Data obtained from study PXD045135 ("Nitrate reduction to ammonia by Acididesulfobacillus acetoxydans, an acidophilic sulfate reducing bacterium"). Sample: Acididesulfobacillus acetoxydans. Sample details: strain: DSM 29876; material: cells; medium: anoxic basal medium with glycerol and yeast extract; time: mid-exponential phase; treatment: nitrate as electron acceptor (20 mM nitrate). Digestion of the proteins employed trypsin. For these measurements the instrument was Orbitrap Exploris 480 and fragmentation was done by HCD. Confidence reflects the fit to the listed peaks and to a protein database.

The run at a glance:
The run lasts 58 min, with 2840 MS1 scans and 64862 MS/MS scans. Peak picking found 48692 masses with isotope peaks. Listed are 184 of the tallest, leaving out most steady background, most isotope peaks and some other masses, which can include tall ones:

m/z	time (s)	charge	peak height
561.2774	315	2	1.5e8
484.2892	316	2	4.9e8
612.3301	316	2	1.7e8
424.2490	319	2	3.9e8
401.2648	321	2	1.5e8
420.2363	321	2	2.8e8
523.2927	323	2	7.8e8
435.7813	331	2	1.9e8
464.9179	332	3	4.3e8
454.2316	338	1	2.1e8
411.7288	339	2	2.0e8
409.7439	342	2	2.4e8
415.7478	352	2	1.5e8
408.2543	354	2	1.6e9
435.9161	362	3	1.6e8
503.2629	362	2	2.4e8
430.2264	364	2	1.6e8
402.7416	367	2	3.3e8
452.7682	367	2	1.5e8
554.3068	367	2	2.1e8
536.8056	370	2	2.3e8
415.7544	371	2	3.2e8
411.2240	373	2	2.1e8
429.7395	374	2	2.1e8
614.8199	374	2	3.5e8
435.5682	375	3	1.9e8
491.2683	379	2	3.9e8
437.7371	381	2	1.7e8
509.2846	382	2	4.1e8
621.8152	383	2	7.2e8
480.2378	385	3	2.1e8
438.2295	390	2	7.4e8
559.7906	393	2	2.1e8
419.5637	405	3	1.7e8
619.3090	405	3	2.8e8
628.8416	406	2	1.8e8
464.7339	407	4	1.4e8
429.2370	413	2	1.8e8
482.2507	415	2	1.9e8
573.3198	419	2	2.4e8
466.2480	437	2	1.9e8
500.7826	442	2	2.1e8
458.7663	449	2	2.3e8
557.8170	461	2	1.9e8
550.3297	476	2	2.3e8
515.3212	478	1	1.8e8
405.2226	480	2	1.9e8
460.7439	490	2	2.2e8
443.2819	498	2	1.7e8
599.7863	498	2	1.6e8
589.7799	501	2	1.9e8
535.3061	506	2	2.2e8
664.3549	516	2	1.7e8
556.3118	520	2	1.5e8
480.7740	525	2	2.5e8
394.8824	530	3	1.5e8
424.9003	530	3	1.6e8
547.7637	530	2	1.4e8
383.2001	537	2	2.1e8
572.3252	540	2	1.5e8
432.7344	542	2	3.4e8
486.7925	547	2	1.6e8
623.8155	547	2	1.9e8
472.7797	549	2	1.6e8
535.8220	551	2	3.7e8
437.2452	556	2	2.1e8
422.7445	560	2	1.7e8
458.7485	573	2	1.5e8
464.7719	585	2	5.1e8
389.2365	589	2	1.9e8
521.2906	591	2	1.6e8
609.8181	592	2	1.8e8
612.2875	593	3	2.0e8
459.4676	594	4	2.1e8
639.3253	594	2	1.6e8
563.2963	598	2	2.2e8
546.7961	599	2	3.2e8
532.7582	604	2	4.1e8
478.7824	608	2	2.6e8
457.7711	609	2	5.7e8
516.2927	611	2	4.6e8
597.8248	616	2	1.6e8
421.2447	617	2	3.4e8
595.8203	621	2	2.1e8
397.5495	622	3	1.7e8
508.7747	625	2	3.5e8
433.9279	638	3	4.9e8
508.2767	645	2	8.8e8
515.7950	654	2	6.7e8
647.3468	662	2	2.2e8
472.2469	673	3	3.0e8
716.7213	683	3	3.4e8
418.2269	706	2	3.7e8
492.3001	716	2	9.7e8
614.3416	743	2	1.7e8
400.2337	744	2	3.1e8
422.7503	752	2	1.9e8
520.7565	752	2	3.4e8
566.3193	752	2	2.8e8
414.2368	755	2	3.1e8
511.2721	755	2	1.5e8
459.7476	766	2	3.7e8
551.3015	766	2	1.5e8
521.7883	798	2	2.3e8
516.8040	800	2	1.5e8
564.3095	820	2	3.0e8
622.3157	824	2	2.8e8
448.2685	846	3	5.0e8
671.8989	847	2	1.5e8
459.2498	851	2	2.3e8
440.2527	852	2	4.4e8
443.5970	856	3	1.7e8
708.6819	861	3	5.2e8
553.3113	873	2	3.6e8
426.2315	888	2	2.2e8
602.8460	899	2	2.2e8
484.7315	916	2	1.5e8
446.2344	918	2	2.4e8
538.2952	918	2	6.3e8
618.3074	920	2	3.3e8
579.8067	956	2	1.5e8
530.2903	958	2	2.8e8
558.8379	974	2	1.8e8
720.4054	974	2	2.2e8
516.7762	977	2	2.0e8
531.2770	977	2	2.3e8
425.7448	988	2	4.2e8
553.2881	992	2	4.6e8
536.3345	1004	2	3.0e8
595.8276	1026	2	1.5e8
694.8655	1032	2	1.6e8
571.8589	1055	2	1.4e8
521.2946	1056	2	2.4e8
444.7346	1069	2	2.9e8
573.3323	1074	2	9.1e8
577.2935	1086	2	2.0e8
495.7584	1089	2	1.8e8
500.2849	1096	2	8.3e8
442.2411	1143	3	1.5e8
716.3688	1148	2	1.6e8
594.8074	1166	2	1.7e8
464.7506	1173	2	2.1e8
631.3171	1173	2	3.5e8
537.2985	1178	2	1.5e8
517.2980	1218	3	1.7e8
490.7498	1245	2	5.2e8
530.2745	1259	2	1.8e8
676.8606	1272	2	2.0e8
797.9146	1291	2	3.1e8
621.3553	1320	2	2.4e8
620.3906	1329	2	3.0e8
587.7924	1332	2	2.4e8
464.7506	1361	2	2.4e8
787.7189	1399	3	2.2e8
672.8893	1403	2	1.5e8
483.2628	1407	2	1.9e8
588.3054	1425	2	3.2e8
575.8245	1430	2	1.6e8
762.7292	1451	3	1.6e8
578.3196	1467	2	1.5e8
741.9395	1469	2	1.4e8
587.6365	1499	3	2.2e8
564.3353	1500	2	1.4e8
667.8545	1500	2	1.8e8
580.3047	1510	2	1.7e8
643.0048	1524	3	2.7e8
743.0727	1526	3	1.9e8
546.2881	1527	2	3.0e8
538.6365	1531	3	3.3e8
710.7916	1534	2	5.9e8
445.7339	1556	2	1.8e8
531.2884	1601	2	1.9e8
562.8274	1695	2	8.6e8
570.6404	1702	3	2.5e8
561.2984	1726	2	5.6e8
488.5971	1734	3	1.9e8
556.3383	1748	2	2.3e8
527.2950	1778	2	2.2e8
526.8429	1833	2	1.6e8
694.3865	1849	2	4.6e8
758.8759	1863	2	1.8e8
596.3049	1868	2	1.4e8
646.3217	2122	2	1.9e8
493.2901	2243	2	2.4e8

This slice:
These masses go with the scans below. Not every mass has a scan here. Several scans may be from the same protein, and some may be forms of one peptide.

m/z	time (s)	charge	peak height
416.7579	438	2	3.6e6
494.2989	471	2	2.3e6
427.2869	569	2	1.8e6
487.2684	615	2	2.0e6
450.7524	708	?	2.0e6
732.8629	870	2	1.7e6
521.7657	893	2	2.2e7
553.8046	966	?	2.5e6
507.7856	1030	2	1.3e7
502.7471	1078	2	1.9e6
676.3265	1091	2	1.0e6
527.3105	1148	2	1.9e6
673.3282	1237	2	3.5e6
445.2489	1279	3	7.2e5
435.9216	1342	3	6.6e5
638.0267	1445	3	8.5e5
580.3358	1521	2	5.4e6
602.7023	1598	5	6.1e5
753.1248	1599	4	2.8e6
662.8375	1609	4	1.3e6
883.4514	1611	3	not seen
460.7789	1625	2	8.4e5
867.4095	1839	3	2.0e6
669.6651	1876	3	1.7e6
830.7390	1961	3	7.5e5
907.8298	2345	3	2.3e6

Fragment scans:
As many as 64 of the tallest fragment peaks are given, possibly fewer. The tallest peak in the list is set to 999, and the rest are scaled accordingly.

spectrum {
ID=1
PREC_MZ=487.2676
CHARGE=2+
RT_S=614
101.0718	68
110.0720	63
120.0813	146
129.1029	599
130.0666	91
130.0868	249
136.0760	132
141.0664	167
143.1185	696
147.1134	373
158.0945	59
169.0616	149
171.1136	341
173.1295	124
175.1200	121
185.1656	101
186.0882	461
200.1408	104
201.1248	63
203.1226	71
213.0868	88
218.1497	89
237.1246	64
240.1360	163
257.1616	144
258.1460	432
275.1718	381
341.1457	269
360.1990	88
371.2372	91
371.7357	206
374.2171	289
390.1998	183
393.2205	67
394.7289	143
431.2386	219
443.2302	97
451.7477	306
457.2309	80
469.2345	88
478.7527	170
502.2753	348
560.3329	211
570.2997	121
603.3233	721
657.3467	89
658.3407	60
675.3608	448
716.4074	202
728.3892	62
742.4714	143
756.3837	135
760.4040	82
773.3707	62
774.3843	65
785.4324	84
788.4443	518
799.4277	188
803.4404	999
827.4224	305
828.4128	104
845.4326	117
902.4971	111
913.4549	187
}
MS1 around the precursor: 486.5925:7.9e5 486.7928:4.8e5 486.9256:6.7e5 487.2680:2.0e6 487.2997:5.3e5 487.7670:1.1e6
Best hit: ANIDRWAK, 0.99
Source protein: Rhamnose ABC transporter, rhamnose-binding protein (DEACI_1981, A0A8S0Y2X0)
Fragment assignments: y1-H2O = 129.10, y6 = 788.44, b2 = 186.09, y5 = 675.36, y1 = 147.11, y7²⁺ = 451.75, b7 = 827.42, y1-NH3 = 130.09, y4 = 560.33, a7 = 799.43, prec-NH3²⁺ = 478.75, b2-NH3 = 169.06, y6²⁺ = 394.73, b6 = 756.38, b5 = 570.30, y7 = 902.50, y2-H2O = 200.14, y7-NH3²⁺ = 443.23, y2 = 218.15, y5-H2O = 657.35, y2-NH3 = 201.12, a6 = 728.39, y5-NH3 = 658.34, a2 = 158.09
Likely also present: AVSLTAAGQR/2 at m/z 487.28, with b2 = 171.11, y1 = 175.12, b3 = 258.15, y3 = 360.20, y4 = 431.24, y5 = 502.28, y6 = 603.32, y7 = 716.41, y8 = 803.44

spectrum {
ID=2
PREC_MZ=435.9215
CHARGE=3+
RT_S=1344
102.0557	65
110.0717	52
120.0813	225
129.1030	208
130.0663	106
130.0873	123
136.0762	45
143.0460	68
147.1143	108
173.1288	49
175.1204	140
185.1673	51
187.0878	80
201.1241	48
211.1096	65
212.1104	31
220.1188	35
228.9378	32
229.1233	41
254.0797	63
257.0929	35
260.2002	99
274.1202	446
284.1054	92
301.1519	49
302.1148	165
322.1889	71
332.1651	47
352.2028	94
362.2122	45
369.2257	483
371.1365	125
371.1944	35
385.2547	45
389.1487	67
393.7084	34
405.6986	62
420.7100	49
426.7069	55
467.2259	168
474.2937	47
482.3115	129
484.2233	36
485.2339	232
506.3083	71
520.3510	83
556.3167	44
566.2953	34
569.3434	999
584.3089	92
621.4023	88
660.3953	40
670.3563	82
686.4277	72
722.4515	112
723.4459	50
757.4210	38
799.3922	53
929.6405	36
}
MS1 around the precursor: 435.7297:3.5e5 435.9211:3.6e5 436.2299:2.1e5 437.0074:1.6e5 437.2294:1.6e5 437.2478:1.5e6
Best hit: KGDPSVTTFIIK, 0.99
Source protein: Cupredoxin (DEACI_1112, A0A8S0W7A7)
Fragment assignments: b5 = 485.23, Imm-F = 120.08, y1-H2O = 129.10, b5-H2O = 467.23, y1-NH3 = 130.09, y6 = 722.45, y1 = 147.11, y2 = 260.20, b6 = 584.31, y5 = 621.40, y4 = 520.35, b3 = 301.15, internal-TFI = 362.21, a6 = 556.32, b6-H2O = 566.30, b8²⁺ = 393.71
Likely also present: DWSLPPR/2 at m/z 435.73, with y1 = 175.12, b2 = 302.11, y3 = 369.23, b3 = 389.15, y4 = 482.31, y5 = 569.34

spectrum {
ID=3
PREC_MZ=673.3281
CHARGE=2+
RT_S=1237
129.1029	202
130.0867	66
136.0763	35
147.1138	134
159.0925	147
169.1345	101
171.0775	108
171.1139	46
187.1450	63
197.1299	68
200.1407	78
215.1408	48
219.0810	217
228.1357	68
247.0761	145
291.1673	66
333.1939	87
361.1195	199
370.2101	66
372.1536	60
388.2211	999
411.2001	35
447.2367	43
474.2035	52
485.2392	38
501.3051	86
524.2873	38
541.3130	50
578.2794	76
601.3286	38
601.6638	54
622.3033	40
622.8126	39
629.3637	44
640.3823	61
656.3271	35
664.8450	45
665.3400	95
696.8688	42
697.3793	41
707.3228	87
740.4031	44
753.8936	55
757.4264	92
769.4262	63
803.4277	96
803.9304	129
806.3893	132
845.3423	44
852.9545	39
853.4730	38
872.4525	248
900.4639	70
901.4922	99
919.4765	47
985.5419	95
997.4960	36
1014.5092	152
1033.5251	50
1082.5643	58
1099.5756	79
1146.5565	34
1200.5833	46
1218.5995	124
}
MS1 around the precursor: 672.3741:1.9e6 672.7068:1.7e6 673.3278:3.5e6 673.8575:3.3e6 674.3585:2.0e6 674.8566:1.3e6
Best hit: DMNLDQQIPGSK, 0.99
Source protein: Cupredoxin (DEACI_1112, A0A8S0W7A7)
Fragment assignments: y4 = 388.22, y8 = 872.45, a2 = 219.08, y1-H2O = 129.10, b3 = 361.12, b2 = 247.08, y1 = 147.11, y9 = 985.54, y7 = 757.43, y5 = 501.31, y10 = 1099.58, internal-NL-CO = 200.14, internal-NL = 228.14, y4-H2O = 370.21, y3 = 291.17, y1-NH3 = 130.09, internal-DQQ = 372.15, y10-NH3 = 1082.56, b4 = 474.20, y6 = 629.36, y7-NH3 = 740.40, b7 = 845.34, internal-LDQQ = 485.24
Likely also present: KGQNIVEMNWK/2 at m/z 673.85, with y2 = 333.19, y3 = 447.24, b5 = 541.31, y4 = 578.28, b6 = 640.38, y5 = 707.32, b7 = 769.43, y6 = 806.39, b8 = 900.46, y7 = 919.48, b9 = 1014.51, y8 = 1033.53, b10 = 1200.58, y10 = 1218.60

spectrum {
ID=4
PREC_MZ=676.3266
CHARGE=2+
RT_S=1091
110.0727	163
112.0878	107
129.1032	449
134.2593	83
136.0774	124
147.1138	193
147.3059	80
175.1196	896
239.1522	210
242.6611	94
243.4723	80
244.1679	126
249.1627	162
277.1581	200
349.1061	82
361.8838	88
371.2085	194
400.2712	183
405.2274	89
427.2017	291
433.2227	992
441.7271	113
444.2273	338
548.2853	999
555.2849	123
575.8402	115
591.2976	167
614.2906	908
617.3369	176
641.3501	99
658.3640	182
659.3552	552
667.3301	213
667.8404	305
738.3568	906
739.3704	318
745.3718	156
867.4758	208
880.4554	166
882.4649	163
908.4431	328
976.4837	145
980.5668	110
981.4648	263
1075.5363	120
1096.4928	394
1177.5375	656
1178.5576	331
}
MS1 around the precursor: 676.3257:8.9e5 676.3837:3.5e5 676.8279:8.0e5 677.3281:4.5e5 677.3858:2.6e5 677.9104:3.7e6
Best hit: VRDQDFFPGDR, 0.99
Source protein: Small ribosomal subunit biogenesis GTPase RsgA (rsgA, A0A8S0X0T0)
Fragment assignments: b5 = 614.29, y6 = 738.36, y1 = 175.12, b10 = 1177.54, y9 = 1096.49, y4 = 444.23, b7 = 908.44, y7²⁺ = 427.20, y8 = 981.46, prec-H2O²⁺ = 667.33, b2-NH3 = 239.15, b3 = 371.21, y5 = 591.30, Imm-R-NH3 = 112.09

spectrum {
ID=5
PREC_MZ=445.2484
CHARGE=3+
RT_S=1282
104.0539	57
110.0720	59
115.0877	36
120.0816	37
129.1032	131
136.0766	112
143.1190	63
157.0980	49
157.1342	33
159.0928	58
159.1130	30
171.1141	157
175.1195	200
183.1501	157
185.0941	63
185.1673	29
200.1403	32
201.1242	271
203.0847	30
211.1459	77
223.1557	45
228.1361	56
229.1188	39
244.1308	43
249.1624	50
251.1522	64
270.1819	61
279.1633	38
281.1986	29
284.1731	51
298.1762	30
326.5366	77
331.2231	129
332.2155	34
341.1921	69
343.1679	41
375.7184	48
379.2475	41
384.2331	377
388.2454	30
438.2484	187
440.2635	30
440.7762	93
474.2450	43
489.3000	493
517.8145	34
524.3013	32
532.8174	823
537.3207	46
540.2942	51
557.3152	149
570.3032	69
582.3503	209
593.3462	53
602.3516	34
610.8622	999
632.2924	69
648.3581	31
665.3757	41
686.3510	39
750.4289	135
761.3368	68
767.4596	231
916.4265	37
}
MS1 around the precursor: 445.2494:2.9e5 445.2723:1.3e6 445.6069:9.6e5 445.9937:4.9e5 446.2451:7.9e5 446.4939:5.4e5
Best hit: DLNLNVQVPGHK, 0.90
Source protein: Cupredoxin (DEACI_1112, A0A8S0W7A7)
Fragment assignments: a2 = 201.12, y4 = 438.25, y1-H2O = 129.10, y3 = 341.19, Imm-H = 110.07, y2 = 284.17, y5 = 537.32, b3 = 343.17, y6 = 665.38, b2 = 229.12, y6-NH3 = 648.36

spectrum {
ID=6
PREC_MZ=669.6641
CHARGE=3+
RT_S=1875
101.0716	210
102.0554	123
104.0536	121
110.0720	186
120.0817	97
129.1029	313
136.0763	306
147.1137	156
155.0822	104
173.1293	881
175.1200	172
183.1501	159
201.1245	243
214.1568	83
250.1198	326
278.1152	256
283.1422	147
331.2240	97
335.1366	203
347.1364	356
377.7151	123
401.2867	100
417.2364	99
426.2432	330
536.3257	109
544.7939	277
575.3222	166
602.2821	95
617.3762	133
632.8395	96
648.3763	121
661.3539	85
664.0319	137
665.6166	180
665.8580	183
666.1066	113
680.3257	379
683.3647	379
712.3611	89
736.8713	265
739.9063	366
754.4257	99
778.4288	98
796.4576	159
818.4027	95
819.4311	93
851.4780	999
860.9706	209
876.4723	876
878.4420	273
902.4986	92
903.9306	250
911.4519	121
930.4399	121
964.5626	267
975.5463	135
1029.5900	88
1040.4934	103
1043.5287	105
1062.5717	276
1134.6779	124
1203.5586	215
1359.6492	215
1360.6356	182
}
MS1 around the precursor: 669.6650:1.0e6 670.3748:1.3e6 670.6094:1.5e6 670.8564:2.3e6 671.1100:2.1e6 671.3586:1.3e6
Best hit: SLGNYIGVYESGREMFGK, 0.90
Source protein: Tyrosine--tRNA ligase (tyrS, A0A8S0XV30)
Fragment assignments: a2 = 173.13, y12²⁺ = 680.33, y1-H2O = 129.10, Imm-Y = 136.08, y13²⁺ = 736.87, y16²⁺ = 903.93, b2 = 201.12, y12 = 1359.65, y10 = 1203.56, internal-GNY = 335.14, y1 = 147.11, Imm-E = 102.06, Imm-M = 104.05, y8 = 911.45, y9 = 1040.49, Imm-F = 120.08, y10²⁺ = 602.28, y14²⁺ = 818.40
Likely also present: NYSVPMIGSMIK/2 at m/z 670.34, with b2 = 278.12, y6 = 648.38, y8 = 876.47, y9 = 975.55, y10 = 1062.57

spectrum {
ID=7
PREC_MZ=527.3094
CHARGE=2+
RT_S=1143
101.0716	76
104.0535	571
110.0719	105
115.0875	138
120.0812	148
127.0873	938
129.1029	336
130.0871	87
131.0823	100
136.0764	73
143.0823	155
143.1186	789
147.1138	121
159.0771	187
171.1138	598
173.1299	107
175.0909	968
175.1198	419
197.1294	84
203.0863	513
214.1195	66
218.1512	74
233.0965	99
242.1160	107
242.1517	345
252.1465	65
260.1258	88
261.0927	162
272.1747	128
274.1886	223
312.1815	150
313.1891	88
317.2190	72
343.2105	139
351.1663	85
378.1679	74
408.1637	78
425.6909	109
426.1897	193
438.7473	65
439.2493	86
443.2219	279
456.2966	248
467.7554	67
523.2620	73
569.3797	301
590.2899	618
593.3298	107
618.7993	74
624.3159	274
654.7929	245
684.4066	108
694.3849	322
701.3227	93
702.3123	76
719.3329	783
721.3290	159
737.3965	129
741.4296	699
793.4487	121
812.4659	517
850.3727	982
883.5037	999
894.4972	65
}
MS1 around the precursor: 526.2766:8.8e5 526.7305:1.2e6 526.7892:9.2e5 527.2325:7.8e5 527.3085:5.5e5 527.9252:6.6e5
Best hit: AVAAGDILAPR, 0.99
Source protein: Small ribosomal subunit biogenesis GTPase RsgA (rsgA, A0A8S0X0T0)
Fragment assignments: y9 = 883.50, a2 = 143.12, y7 = 741.43, b2 = 171.11, y8 = 812.47, y1 = 175.12, b3 = 242.15, y5 = 569.38, y4 = 456.30, y3 = 343.21, y2 = 272.17, y6 = 684.41, b4 = 313.19
Likely also present: AMMEFMHR/2 at m/z 526.73, with b2 = 203.09, y2 = 312.18, y3 = 443.22, y4 = 590.29, y5 = 719.33, y6 = 850.37

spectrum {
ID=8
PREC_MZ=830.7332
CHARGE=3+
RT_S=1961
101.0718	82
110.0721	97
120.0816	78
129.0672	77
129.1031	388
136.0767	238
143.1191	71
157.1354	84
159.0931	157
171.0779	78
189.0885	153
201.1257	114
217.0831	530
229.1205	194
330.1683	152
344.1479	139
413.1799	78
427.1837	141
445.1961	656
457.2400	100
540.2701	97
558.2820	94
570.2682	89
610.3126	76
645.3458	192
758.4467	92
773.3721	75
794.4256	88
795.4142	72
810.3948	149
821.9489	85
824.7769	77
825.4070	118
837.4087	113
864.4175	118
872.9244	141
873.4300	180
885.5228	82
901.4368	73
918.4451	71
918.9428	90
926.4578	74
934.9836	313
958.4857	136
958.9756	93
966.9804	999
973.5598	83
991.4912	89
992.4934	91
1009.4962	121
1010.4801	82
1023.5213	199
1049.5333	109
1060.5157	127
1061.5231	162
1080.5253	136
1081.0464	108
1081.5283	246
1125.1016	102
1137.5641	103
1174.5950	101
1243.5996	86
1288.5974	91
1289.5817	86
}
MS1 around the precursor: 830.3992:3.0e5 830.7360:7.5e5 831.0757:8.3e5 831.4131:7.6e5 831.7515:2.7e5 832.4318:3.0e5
Best hit: unassigned

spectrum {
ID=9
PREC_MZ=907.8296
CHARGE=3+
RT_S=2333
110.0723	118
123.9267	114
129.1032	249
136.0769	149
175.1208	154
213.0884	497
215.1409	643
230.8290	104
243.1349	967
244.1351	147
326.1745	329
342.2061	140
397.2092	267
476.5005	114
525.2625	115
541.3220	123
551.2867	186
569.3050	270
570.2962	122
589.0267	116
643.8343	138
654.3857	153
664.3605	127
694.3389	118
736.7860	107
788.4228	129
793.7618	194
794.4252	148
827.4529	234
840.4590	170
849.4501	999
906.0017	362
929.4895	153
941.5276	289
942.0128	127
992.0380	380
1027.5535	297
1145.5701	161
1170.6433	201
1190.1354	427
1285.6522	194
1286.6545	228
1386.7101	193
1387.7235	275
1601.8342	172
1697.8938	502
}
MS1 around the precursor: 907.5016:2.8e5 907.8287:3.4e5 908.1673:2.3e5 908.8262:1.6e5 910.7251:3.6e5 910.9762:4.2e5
Best hit: ELVELAGQRLTAPGIGGEVGATLEGQR, 0.45
Source protein: Cystathionine beta-lyase protein involved in aluminum resistance (DEACI_2612, A0A8S0WZG9), if the peptide is right
Fragment assignments: b2 = 243.13, a2 = 215.14, y19²⁺ = 941.53, y13 = 1286.65, b8 = 840.46, y1 = 175.12, b3 = 342.21, y13²⁺ = 643.83

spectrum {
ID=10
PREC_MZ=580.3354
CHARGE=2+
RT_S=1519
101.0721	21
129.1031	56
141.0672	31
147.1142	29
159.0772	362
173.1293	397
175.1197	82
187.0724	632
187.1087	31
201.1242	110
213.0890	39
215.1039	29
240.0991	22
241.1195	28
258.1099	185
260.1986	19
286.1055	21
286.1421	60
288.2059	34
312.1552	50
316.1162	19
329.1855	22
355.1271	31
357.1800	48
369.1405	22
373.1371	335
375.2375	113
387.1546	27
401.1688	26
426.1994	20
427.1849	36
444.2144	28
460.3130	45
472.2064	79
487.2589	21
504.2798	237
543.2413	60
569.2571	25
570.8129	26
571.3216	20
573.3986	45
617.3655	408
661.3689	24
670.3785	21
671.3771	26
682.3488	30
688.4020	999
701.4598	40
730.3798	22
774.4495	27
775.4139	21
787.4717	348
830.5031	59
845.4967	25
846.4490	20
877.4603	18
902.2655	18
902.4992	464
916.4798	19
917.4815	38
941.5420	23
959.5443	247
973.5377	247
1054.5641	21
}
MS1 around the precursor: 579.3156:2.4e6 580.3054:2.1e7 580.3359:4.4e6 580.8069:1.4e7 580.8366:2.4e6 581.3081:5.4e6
Best hit: TVEEQLSILK, 0.99
Source protein: Tyrosine--tRNA ligase (tyrS, A0A8S0XV30)
Fragment assignments: a2 = 173.13, y8 = 959.54, b2 = 201.12, y7 = 830.50, y1-H2O = 129.10, b3-H2O = 312.16, y5 = 573.40, y4 = 460.31, y6 = 701.46, b6-H2O = 682.35, y1 = 147.11, b5-H2O = 569.26, y8-H2O = 941.54, Imm-Q = 101.07, y2 = 260.20
Likely also present: DAADVAIESIR/2 at m/z 580.30, with y1 = 175.12, b2 = 187.07, b3 = 258.11, y2 = 288.21, b4 = 373.14, y3 = 375.24, b5 = 472.21, y4 = 504.28, b6 = 543.24, y5 = 617.37, y6 = 688.40, y7 = 787.47, y8 = 902.50, y9 = 973.54

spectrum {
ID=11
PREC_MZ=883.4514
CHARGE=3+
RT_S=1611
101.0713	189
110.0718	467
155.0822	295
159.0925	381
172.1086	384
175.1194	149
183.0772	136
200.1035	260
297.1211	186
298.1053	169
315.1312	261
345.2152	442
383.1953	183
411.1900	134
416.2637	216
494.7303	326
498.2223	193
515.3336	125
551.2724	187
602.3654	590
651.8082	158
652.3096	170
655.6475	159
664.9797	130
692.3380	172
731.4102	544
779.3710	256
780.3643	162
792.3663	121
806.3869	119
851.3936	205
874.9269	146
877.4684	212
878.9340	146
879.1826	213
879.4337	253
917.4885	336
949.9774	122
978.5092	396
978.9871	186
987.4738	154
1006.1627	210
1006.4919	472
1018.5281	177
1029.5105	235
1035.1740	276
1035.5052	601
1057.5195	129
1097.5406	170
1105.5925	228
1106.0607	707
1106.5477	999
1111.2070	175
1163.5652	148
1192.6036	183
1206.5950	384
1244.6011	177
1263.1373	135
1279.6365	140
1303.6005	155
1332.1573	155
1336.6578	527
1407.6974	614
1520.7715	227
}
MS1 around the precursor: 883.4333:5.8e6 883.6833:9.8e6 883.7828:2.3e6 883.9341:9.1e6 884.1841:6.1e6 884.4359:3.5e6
Best hit: LGSDGKLHDSFSPTDLTFTQGVPTK, 0.60
Source protein: Cupredoxin (DEACI_1112, A0A8S0W7A7), if the peptide is right
Fragment assignments: Imm-H = 110.07, y3 = 345.22, y9 = 978.51, b15²⁺ = 779.37, y8 = 877.47, Imm-Q = 101.07, b23-NH3²⁺ = 1192.60, b12 = 1244.60

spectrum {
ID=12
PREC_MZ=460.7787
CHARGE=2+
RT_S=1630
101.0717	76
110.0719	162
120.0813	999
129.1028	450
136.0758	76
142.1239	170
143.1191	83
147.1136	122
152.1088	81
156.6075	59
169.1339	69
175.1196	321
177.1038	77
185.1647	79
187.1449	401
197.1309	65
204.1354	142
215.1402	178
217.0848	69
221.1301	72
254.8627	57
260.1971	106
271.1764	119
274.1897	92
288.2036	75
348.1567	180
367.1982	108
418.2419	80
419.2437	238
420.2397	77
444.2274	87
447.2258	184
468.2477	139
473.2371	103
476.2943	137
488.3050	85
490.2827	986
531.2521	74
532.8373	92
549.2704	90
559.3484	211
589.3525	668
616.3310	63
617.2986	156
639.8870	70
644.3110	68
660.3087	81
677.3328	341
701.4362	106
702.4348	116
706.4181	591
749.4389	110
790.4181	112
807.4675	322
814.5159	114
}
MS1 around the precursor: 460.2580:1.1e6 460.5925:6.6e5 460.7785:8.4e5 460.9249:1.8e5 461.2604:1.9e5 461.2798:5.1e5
Best hit: LTFAEVIK, 0.99
Source protein: Tyrosine--tRNA ligase (tyrS, A0A8S0XV30)
Fragment assignments: Imm-F = 120.08, y6 = 706.42, y1-H2O = 129.10, a2 = 187.14, y7 = 807.47, y5 = 559.35, internal-FAEV = 447.23, internal-FAE = 348.16, b2 = 215.14, y1 = 147.11, y2 = 260.20, b2-H2O = 197.13
Likely also present: GFKSEQIVAMLR/3 at m/z 460.26, with y1 = 175.12, y2 = 288.20, y3 = 419.24, y4 = 490.28, b5 = 549.27, y5 = 589.35, b6 = 677.33, y6 = 702.43, b7 = 790.42

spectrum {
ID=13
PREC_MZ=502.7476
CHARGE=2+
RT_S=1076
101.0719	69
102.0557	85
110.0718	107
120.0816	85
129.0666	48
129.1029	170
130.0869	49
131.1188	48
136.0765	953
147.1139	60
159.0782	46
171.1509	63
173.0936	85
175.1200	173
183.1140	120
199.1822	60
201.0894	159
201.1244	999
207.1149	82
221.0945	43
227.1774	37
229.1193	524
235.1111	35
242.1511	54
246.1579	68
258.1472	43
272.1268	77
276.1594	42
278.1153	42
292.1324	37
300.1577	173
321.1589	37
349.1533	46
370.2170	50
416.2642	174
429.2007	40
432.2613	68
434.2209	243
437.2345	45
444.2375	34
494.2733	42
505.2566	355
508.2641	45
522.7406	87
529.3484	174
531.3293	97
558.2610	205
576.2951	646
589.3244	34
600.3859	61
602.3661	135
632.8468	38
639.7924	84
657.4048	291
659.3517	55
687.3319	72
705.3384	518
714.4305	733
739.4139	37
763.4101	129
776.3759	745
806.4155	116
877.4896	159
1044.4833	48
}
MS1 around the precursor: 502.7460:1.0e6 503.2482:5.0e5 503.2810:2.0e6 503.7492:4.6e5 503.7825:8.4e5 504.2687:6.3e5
Best hit: DLAEAAGMAR, 0.99
Source protein: Histidinol-phosphatase (DEACI_0229, A0A8S0Y090)
Fragment assignments: a2 = 201.12, y8 = 776.38, y6 = 576.30, b2 = 229.12, y7 = 705.34, y5 = 505.26, y4 = 434.22, b3 = 300.16, y1 = 175.12, internal-AE = 201.09, Imm-E = 102.06, internal-AE-CO = 173.09, internal-AEA = 272.13, y7-H2O = 687.33, y2 = 246.16, b4 = 429.20
Likely also present: GAYGGALGIAR/2 at m/z 503.28, with b2 = 129.07, b3 = 292.13, b4 = 349.15, y4 = 416.26, y5 = 529.35, y6 = 600.39, y7 = 657.40, y8 = 714.43, y9 = 877.49

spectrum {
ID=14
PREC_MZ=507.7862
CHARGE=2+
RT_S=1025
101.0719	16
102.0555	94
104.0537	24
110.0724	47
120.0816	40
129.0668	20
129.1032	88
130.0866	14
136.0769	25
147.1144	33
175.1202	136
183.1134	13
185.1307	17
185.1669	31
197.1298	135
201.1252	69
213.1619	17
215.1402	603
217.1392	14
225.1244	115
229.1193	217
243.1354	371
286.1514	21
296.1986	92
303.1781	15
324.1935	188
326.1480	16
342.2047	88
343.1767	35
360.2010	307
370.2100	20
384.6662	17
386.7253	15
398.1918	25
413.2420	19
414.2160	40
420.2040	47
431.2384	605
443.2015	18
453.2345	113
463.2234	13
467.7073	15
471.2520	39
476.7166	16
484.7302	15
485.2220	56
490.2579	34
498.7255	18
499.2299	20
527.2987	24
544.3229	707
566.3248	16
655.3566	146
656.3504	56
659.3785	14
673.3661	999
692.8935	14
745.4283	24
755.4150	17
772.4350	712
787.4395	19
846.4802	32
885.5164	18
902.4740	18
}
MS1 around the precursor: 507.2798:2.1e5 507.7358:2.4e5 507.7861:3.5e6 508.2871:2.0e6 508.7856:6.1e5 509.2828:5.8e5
Best hit: ELVELAGQR, 0.99
Source protein: Cystathionine beta-lyase protein involved in aluminum resistance (DEACI_2612, A0A8S0WZG9)
Fragment assignments: y6 = 673.37, y7 = 772.44, y5 = 544.32, y4 = 431.24, a2 = 215.14, b2 = 243.14, y3 = 360.20, internal-VE = 229.12, b3-H2O = 324.19, y1 = 175.12, b2-H2O = 225.12, b4-H2O = 453.23, a1 = 102.06, b3 = 342.20, internal-VE-CO = 201.13, y4-NH3 = 414.22, b4 = 471.25, y3-NH3 = 343.18, internal-LV-CO = 185.17, y5-NH3 = 527.30, y2-NH3 = 286.15, internal-LAGQ = 370.21, internal-AG = 129.07, internal-VELA = 413.24, y8 = 885.52, internal-LV = 213.16, internal-LA = 185.13, y7-NH3 = 755.42, b5-H2O = 566.32, Imm-Q = 101.07, y7²⁺ = 386.73, y2 = 303.18

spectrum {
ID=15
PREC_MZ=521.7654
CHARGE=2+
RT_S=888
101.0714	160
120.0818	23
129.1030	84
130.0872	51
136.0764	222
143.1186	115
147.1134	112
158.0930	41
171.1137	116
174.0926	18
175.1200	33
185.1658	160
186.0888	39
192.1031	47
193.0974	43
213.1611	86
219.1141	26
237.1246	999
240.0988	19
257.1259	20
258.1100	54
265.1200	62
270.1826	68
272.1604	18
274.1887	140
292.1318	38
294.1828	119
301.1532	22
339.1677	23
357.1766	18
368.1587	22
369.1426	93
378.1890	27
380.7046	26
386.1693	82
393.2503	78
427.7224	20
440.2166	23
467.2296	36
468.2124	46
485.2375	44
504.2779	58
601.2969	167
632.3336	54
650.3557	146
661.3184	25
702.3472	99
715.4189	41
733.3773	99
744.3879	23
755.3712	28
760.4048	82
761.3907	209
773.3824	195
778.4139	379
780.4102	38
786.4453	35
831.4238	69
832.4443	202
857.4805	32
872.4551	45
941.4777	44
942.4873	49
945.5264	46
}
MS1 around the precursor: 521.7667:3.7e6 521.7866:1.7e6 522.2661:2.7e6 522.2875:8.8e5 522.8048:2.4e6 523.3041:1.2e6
Best hit: TYQEQVFK, 0.99
Source protein: Tyrosine--tRNA ligase (tyrS, A0A8S0XV30)
Fragment assignments: a2 = 237.12, y6 = 778.41, Imm-Y = 136.08, y6-NH3 = 761.39, Imm-Q = 101.07, y5 = 650.36, y2 = 294.18, y1 = 147.11, y1-H2O = 129.10, internal-QEQ = 386.17, y6-H2O = 760.40, y3 = 393.25, b2 = 265.12, internal-QE = 258.11, y1-NH3 = 130.09, y7 13C = 942.49, internal-QEQV = 485.24, y7 = 941.48, internal-YQ = 292.13, y6-H2O²⁺ = 380.70, internal-EQV-H2O = 339.17, Imm-F = 120.08, internal-QEQ-H2O = 368.16, internal-QE-H2O = 240.10, internal-EQV = 357.18
Likely also present: GLVATPDDVR/2 at m/z 521.78, with b2 = 171.11, y1 = 175.12, b3 = 270.18, y2 = 274.19, y5 = 601.30, y6 = 702.35, y7 = 773.38, y8 = 872.46

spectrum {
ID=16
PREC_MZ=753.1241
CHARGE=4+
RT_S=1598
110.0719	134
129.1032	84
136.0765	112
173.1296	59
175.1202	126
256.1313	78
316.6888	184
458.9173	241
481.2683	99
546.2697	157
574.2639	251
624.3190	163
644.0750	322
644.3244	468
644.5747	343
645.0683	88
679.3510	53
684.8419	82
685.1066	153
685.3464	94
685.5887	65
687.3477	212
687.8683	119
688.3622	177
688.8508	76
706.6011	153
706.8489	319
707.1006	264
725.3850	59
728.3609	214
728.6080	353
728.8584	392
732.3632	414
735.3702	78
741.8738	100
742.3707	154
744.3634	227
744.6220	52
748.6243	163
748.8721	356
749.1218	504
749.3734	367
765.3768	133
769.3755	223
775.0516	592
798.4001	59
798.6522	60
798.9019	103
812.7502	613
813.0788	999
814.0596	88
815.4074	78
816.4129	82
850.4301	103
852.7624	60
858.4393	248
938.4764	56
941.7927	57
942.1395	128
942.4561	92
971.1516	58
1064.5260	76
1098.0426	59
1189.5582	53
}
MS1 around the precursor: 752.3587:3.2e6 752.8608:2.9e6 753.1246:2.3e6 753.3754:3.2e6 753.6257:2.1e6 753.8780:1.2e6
Best hit: VSSYHLQGSNGYGLGDAGRETLDRVMAR, 0.90
Source protein: Cystathionine beta-lyase protein involved in aluminum resistance (DEACI_2612, A0A8S0WZG9)
Fragment assignments: y23³⁺ 13C = 813.08, y23³⁺ = 812.75, y22³⁺ = 775.05, prec-NH3⁴⁺ 13C = 749.12, b14²⁺ = 732.36, y27⁴⁺ 13C2 = 728.86, prec-NH3⁴⁺ 13C2 = 749.37, prec-NH3⁴⁺ = 748.87, y27⁴⁺ 13C = 728.61, y26⁴⁺ 13C = 706.85, y26⁴⁺ 13C2 = 707.10, b5 = 574.26, y24³⁺ = 858.44, y12³⁺ = 458.92, y27⁴⁺ = 728.36, b6 = 687.35, y5²⁺ = 316.69, prec-H2O⁴⁺ = 748.62, a5 = 546.27, y26⁴⁺ = 706.60, Imm-H = 110.07, y14-NH3²⁺ = 765.38, y1 = 175.12, y12²⁺ = 687.87, Imm-Y = 136.08, y16-NH3²⁺ = 850.43, y8²⁺ = 481.27, b9-NH3 = 942.46, y25⁴⁺ = 684.84, b7 13C = 816.41, b7 = 815.41, b3-H2O = 256.13, y21²⁺ = 1098.04, y26³⁺ = 941.79, y12-NH3²⁺ = 679.35, b23²⁺ = 1189.56

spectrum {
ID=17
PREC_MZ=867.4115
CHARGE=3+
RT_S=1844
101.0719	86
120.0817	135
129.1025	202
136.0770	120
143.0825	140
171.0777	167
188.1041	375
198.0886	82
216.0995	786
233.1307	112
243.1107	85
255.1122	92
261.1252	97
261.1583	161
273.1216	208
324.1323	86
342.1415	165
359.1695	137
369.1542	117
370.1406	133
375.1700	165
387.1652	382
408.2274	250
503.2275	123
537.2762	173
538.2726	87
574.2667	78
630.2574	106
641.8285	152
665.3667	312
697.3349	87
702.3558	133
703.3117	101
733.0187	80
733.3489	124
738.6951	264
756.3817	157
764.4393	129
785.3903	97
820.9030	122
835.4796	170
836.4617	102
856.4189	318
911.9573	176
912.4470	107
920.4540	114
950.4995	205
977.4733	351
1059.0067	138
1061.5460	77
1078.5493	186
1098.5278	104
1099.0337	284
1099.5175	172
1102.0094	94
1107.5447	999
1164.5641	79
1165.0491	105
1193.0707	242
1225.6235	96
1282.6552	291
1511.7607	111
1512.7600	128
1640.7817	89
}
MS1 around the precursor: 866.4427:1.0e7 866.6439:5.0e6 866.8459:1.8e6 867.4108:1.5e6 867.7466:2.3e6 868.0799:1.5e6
Best hit: NTGNPYNQAETQGFQDAVKEFGGK, 0.99
Source protein: Rhamnose ABC transporter, rhamnose-binding protein (DEACI_1981, A0A8S0Y2X0)
Fragment assignments: y20²⁺ = 1107.54, b2 = 216.10, b4 = 387.17, a2 = 188.10, y18²⁺ = 977.47, y16²⁺ = 856.42, y6 = 665.37, y12 = 1282.66, y20-NH3²⁺ = 1099.03, y4 = 408.23, y22²⁺ = 1193.07, b3 = 273.12, y9 = 950.50, y1-H2O = 129.10, y10 = 1078.55, y5 = 537.28, y8 = 835.48, internal-NPY = 375.17, y3 = 261.16, y14²⁺ = 756.38, y12²⁺ = 641.83, y19²⁺ = 1059.01, a4 = 359.17, Imm-F = 120.08, b4-NH3 = 370.14, y7 = 764.44, y14 13C = 1512.76, internal-PYNQ = 503.23, y15²⁺ = 820.90, Imm-Y = 136.08, b4-H2O = 369.15, y17²⁺ = 920.45, internal-PY-CO = 233.13, y14 = 1511.76, b6-NH3 = 630.26, y20-H2O²⁺ = 1098.53, internal-PYNQAE = 703.31, internal-PY = 261.13, y11 = 1225.62, b3-H2O = 255.11, y15 = 1640.78, Imm-Q = 101.07, internal-NQ = 243.11, b2-H2O = 198.09, y21²⁺ = 1164.56, internal-PYNQA = 574.27, y10-NH3 = 1061.55

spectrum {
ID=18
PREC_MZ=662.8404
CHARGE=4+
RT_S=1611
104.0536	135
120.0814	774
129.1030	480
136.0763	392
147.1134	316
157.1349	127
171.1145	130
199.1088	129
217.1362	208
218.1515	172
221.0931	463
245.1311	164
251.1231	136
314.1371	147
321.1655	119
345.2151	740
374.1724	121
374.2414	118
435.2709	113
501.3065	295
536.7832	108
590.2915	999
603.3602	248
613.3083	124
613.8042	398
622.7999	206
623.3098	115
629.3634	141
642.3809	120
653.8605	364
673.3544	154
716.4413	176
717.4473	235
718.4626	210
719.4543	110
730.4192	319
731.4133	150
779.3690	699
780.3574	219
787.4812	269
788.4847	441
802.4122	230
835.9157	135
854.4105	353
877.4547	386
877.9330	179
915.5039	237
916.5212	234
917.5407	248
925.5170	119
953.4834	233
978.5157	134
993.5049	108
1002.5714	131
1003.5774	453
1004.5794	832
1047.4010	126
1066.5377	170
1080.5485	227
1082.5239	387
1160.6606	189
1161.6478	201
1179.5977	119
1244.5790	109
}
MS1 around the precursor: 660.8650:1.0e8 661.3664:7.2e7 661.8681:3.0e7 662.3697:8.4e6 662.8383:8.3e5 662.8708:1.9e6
Best hit: LGSDGKLHDSFSPTDLTFTQGVPTK, 0.90
Source protein: Cupredoxin (DEACI_1112, A0A8S0W7A7)
Fragment assignments: Imm-F = 120.08, y3 = 345.22, b15²⁺ = 779.37, y1-H2O = 129.10, b12-H2O²⁺ = 613.80, y7 = 730.42, y1 = 147.11, y5 = 501.31, b12²⁺ = 622.80, b17-NH3²⁺ = 877.93, internal-PTD = 314.14, y6 = 629.36, b16²⁺ = 835.92, y9 = 978.52, b2 = 171.11, b12 = 1244.58
Likely also present: FPEVYNEGLMK/2 at m/z 663.83, with b2 = 245.13, b3 = 374.17, y7 = 854.41, y8 = 953.48, y9 = 1082.52

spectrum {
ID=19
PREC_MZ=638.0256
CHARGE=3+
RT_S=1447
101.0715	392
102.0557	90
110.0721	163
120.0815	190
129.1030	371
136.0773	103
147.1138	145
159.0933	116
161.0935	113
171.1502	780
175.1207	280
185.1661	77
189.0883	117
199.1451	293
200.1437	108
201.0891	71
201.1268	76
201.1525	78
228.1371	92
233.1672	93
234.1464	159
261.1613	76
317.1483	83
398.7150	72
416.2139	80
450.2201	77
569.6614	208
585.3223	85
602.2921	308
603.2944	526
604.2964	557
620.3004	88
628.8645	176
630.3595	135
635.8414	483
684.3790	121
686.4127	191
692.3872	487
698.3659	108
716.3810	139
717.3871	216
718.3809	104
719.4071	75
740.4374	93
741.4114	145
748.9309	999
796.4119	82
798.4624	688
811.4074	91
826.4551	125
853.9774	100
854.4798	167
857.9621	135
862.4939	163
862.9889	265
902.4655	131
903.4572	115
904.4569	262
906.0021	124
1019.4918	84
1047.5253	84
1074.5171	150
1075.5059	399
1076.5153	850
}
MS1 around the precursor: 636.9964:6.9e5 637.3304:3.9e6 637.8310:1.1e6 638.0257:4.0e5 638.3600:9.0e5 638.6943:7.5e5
Best hit: TSQVLLTQEELPERIR, 0.99
Source protein: Cystathionine beta-lyase protein involved in aluminum resistance (DEACI_2612, A0A8S0WZG9)
Fragment assignments: y12²⁺ = 748.93, y13²⁺ = 798.46, y11²⁺ = 692.39, y10²⁺ = 635.84, Imm-Q = 101.07, y1 = 175.12, y14²⁺ 13C = 862.99, b8-NH3 = 854.48, y14²⁺ = 862.49, y15²⁺ = 906.00, b2 = 189.09, a2 = 161.09, y14-NH3²⁺ = 853.98, Imm-E = 102.06, y9²⁺ = 585.32, b3 = 317.15, b4 = 416.21

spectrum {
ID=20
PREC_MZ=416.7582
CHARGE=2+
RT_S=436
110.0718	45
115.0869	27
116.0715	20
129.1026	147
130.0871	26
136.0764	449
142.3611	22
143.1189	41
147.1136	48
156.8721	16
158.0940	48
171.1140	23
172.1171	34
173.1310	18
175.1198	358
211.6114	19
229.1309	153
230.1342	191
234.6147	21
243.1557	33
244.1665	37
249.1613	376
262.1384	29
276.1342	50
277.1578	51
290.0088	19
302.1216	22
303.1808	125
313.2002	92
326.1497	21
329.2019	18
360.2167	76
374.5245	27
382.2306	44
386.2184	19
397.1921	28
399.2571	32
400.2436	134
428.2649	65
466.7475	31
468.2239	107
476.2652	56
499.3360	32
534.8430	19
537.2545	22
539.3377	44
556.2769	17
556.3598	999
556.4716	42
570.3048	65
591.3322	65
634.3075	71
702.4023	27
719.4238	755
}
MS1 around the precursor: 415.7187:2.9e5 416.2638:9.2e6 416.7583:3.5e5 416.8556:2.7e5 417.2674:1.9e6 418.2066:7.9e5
Best hit: IYGVRPK, 0.98
Source protein: Histidinol-phosphatase (DEACI_0229, A0A8S0Y090)
Fragment assignments: y5 = 556.36, y6 = 719.42, Imm-Y = 136.08, a2 = 249.16, y1-H2O = 129.10, internal-GVR = 313.20, y6²⁺ = 360.22, internal-YGVR = 476.27, b2 = 277.16, y1 = 147.11, y5-NH3 = 539.34, y2 = 244.17, y4 = 499.34, y6-NH3 = 702.40, y1-NH3 = 130.09

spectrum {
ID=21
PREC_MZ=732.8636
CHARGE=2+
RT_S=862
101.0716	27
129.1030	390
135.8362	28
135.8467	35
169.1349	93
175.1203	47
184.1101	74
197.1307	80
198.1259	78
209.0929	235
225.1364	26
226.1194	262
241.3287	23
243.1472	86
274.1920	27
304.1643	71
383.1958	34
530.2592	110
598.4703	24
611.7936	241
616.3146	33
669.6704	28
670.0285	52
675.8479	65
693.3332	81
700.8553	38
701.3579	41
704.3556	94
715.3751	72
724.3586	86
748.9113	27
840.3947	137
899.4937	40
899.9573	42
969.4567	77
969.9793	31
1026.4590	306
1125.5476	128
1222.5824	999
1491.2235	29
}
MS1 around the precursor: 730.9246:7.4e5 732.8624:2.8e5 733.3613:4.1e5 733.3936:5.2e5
Best hit: NKPVGEFYPEER, 0.99
Source protein: Histidinol-phosphatase (DEACI_0229, A0A8S0Y090)
Fragment assignments: y10 = 1222.58, y8 = 1026.46, b2-NH3 = 226.12, y10²⁺ = 611.79, y6 = 840.39, y4 = 530.26, internal-PV-CO = 169.13, b2 = 243.15, prec-NH3²⁺ = 724.36, y5 = 693.33, internal-PV = 197.13, y2 = 304.16, y11²⁺ = 675.85, y1 = 175.12, internal-PVGE = 383.20, b2-H2O = 225.14

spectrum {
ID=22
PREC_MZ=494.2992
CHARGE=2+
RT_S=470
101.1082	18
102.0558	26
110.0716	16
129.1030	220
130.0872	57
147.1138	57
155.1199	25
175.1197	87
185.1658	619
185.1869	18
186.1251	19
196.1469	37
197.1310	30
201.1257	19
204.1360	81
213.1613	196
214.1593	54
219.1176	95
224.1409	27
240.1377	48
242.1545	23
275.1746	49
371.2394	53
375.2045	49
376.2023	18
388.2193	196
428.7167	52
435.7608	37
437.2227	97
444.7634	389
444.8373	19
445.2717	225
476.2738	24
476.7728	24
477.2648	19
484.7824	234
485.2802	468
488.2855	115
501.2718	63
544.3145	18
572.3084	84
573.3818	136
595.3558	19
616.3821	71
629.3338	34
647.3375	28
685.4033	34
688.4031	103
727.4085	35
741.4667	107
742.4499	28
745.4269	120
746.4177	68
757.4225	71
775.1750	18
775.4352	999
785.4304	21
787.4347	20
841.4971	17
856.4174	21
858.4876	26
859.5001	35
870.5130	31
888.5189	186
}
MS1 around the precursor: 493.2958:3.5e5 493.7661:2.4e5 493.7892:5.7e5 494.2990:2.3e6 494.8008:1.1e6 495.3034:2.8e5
Best hit: VLSDKGLAGK, 0.99
Source protein: Rhamnose ABC transporter, rhamnose-binding protein (DEACI_1981, A0A8S0Y2X0)
Fragment assignments: y8 = 775.44, a2 = 185.17, y9²⁺ = 444.76, y1-H2O = 129.10, y8²⁺ = 388.22, b2 = 213.16, y9 = 888.52, y6 = 573.38, y7 = 688.40, y2 = 204.14, y8-H2O = 757.42, y1 = 147.11, y1-NH3 = 130.09, y3 = 275.17, y9-H2O²⁺ = 435.76, y9-H2O = 870.51, y2-H2O = 186.13, internal-LS = 201.13, Imm-K = 101.11

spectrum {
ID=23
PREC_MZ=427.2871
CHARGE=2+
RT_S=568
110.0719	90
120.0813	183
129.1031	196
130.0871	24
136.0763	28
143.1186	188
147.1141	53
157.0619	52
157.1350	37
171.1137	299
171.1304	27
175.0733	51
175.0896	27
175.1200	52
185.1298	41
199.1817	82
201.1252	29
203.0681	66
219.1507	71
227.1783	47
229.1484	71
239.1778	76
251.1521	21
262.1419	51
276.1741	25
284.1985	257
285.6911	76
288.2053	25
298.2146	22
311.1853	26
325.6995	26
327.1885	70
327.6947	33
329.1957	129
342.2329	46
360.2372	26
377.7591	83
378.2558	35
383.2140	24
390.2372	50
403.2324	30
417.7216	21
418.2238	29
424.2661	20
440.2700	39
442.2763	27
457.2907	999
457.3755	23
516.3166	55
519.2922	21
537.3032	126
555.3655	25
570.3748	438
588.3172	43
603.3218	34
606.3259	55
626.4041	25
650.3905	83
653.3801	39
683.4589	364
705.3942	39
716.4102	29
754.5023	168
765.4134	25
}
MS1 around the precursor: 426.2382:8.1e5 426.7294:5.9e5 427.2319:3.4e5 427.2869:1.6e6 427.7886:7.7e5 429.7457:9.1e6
Best hit: VAILPGRK, 0.99
Source protein: Small ribosomal subunit biogenesis GTPase RsgA (rsgA, A0A8S0X0T0)
Fragment assignments: y4 = 457.29, y5 = 570.37, y6 = 683.46, b2 = 171.11, b3 = 284.20, y1-H2O = 129.10, a2 = 143.12, y7 = 754.50, internal-IL-CO = 199.18, y5²⁺ = 285.69, y4²⁺ = 229.15, y1 = 147.11, internal-IL = 227.18, y6²⁺ = 342.23, internal-AI = 185.13, internal-AI-CO = 157.14, y3 = 360.24, internal-PGR = 311.19, y1-NH3 = 130.09, internal-AIL = 298.21, internal-LPGR = 424.27

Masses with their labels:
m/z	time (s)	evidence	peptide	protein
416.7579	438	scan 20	IYGVRPK	Histidinol-phosphatase (A0A8S0Y090)
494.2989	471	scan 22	VLSDKGLAGK	Rhamnose ABC transporter, rhamnose-binding protein (A0A8S0Y2X0)
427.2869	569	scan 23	VAILPGRK	rsgA
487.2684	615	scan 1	ANIDRWAK	Rhamnose ABC transporter, rhamnose-binding protein (A0A8S0Y2X0)
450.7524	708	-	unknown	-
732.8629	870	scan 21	NKPVGEFYPEER	Histidinol-phosphatase (A0A8S0Y090)
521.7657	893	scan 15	TYQEQVFK	tyrS
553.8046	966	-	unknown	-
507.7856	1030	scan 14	ELVELAGQR	Cystathionine beta-lyase protein involved in aluminum resistance (A0A8S0WZG9)
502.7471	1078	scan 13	DLAEAAGMAR	Histidinol-phosphatase (A0A8S0Y090)
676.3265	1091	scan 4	VRDQDFFPGDR	rsgA
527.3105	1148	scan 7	AVAAGDILAPR	rsgA
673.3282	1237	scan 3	DMNLDQQIPGSK	Cupredoxin (A0A8S0W7A7)
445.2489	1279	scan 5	DLNLNVQVPGHK	Cupredoxin (A0A8S0W7A7)
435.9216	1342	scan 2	KGDPSVTTFIIK	Cupredoxin (A0A8S0W7A7)
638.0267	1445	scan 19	TSQVLLTQEELPERIR	Cystathionine beta-lyase protein involved in aluminum resistance (A0A8S0WZG9)
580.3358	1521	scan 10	TVEEQLSILK	tyrS
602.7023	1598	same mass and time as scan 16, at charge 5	VSSYHLQGSNGYGLGDAGRETLDRVMAR	Cystathionine beta-lyase protein involved in aluminum resistance (A0A8S0WZG9)
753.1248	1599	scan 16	VSSYHLQGSNGYGLGDAGRETLDRVMAR	Cystathionine beta-lyase protein involved in aluminum resistance (A0A8S0WZG9)
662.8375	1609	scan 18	LGSDGKLHDSFSPTDLTFTQGVPTK	Cupredoxin (A0A8S0W7A7)
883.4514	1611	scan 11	LGSDGKLHDSFSPTDLTFTQGVPTK (uncertain)	Cupredoxin (A0A8S0W7A7), if the peptide is right
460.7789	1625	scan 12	LTFAEVIK	tyrS
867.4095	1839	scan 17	NTGNPYNQAETQGFQDAVKEFGGK	Rhamnose ABC transporter, rhamnose-binding protein (A0A8S0Y2X0)
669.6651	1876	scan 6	SLGNYIGVYESGREMFGK	tyrS
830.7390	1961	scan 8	unknown	-
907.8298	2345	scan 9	ELVELAGQRLTAPGIGGEVGATLEGQR (only a guess)	Cystathionine beta-lyase protein involved in aluminum resistance (A0A8S0WZG9), if the peptide is right

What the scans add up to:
- Scans 1, 17 and 22: 3 peptides of Rhamnose ABC transporter, rhamnose-binding protein (DEACI_1981, A0A8S0Y2X0). These scans cover residues 55-78, 250-259 and 346-353 of its 355 residues.
- Scans 2, 3, 5 and 18: 4 peptides of Cupredoxin (DEACI_1112, A0A8S0W7A7). These scans cover residues 62-86, 103-114, 231-242 and 244-255 of its 300 residues. Scan 11 may belong here too.
- Scans 4, 7 and 23: 3 peptides of Small ribosomal subunit biogenesis GTPase RsgA (rsgA, A0A8S0X0T0). These scans cover residues 33-51 and 262-272 of its 290 residues.
- Scans 6, 10, 12 and 15: 4 peptides of Tyrosine--tRNA ligase (tyrS, A0A8S0XV30). These scans cover residues 60-69, 164-171, 190-197 and 291-308 of its 463 residues.
- Scans 13, 20 and 21: 3 peptides of Histidinol-phosphatase (DEACI_0229, A0A8S0Y090). These scans cover residues 150-156, 185-196 and 223-232 of its 257 residues.
- Scans 14, 16 and 19: 3 peptides of Cystathionine beta-lyase protein involved in aluminum resistance (DEACI_2612, A0A8S0WZG9). These scans cover residues 2-17, 54-81 and 256-264 of its 425 residues. Scan 9 may belong here too.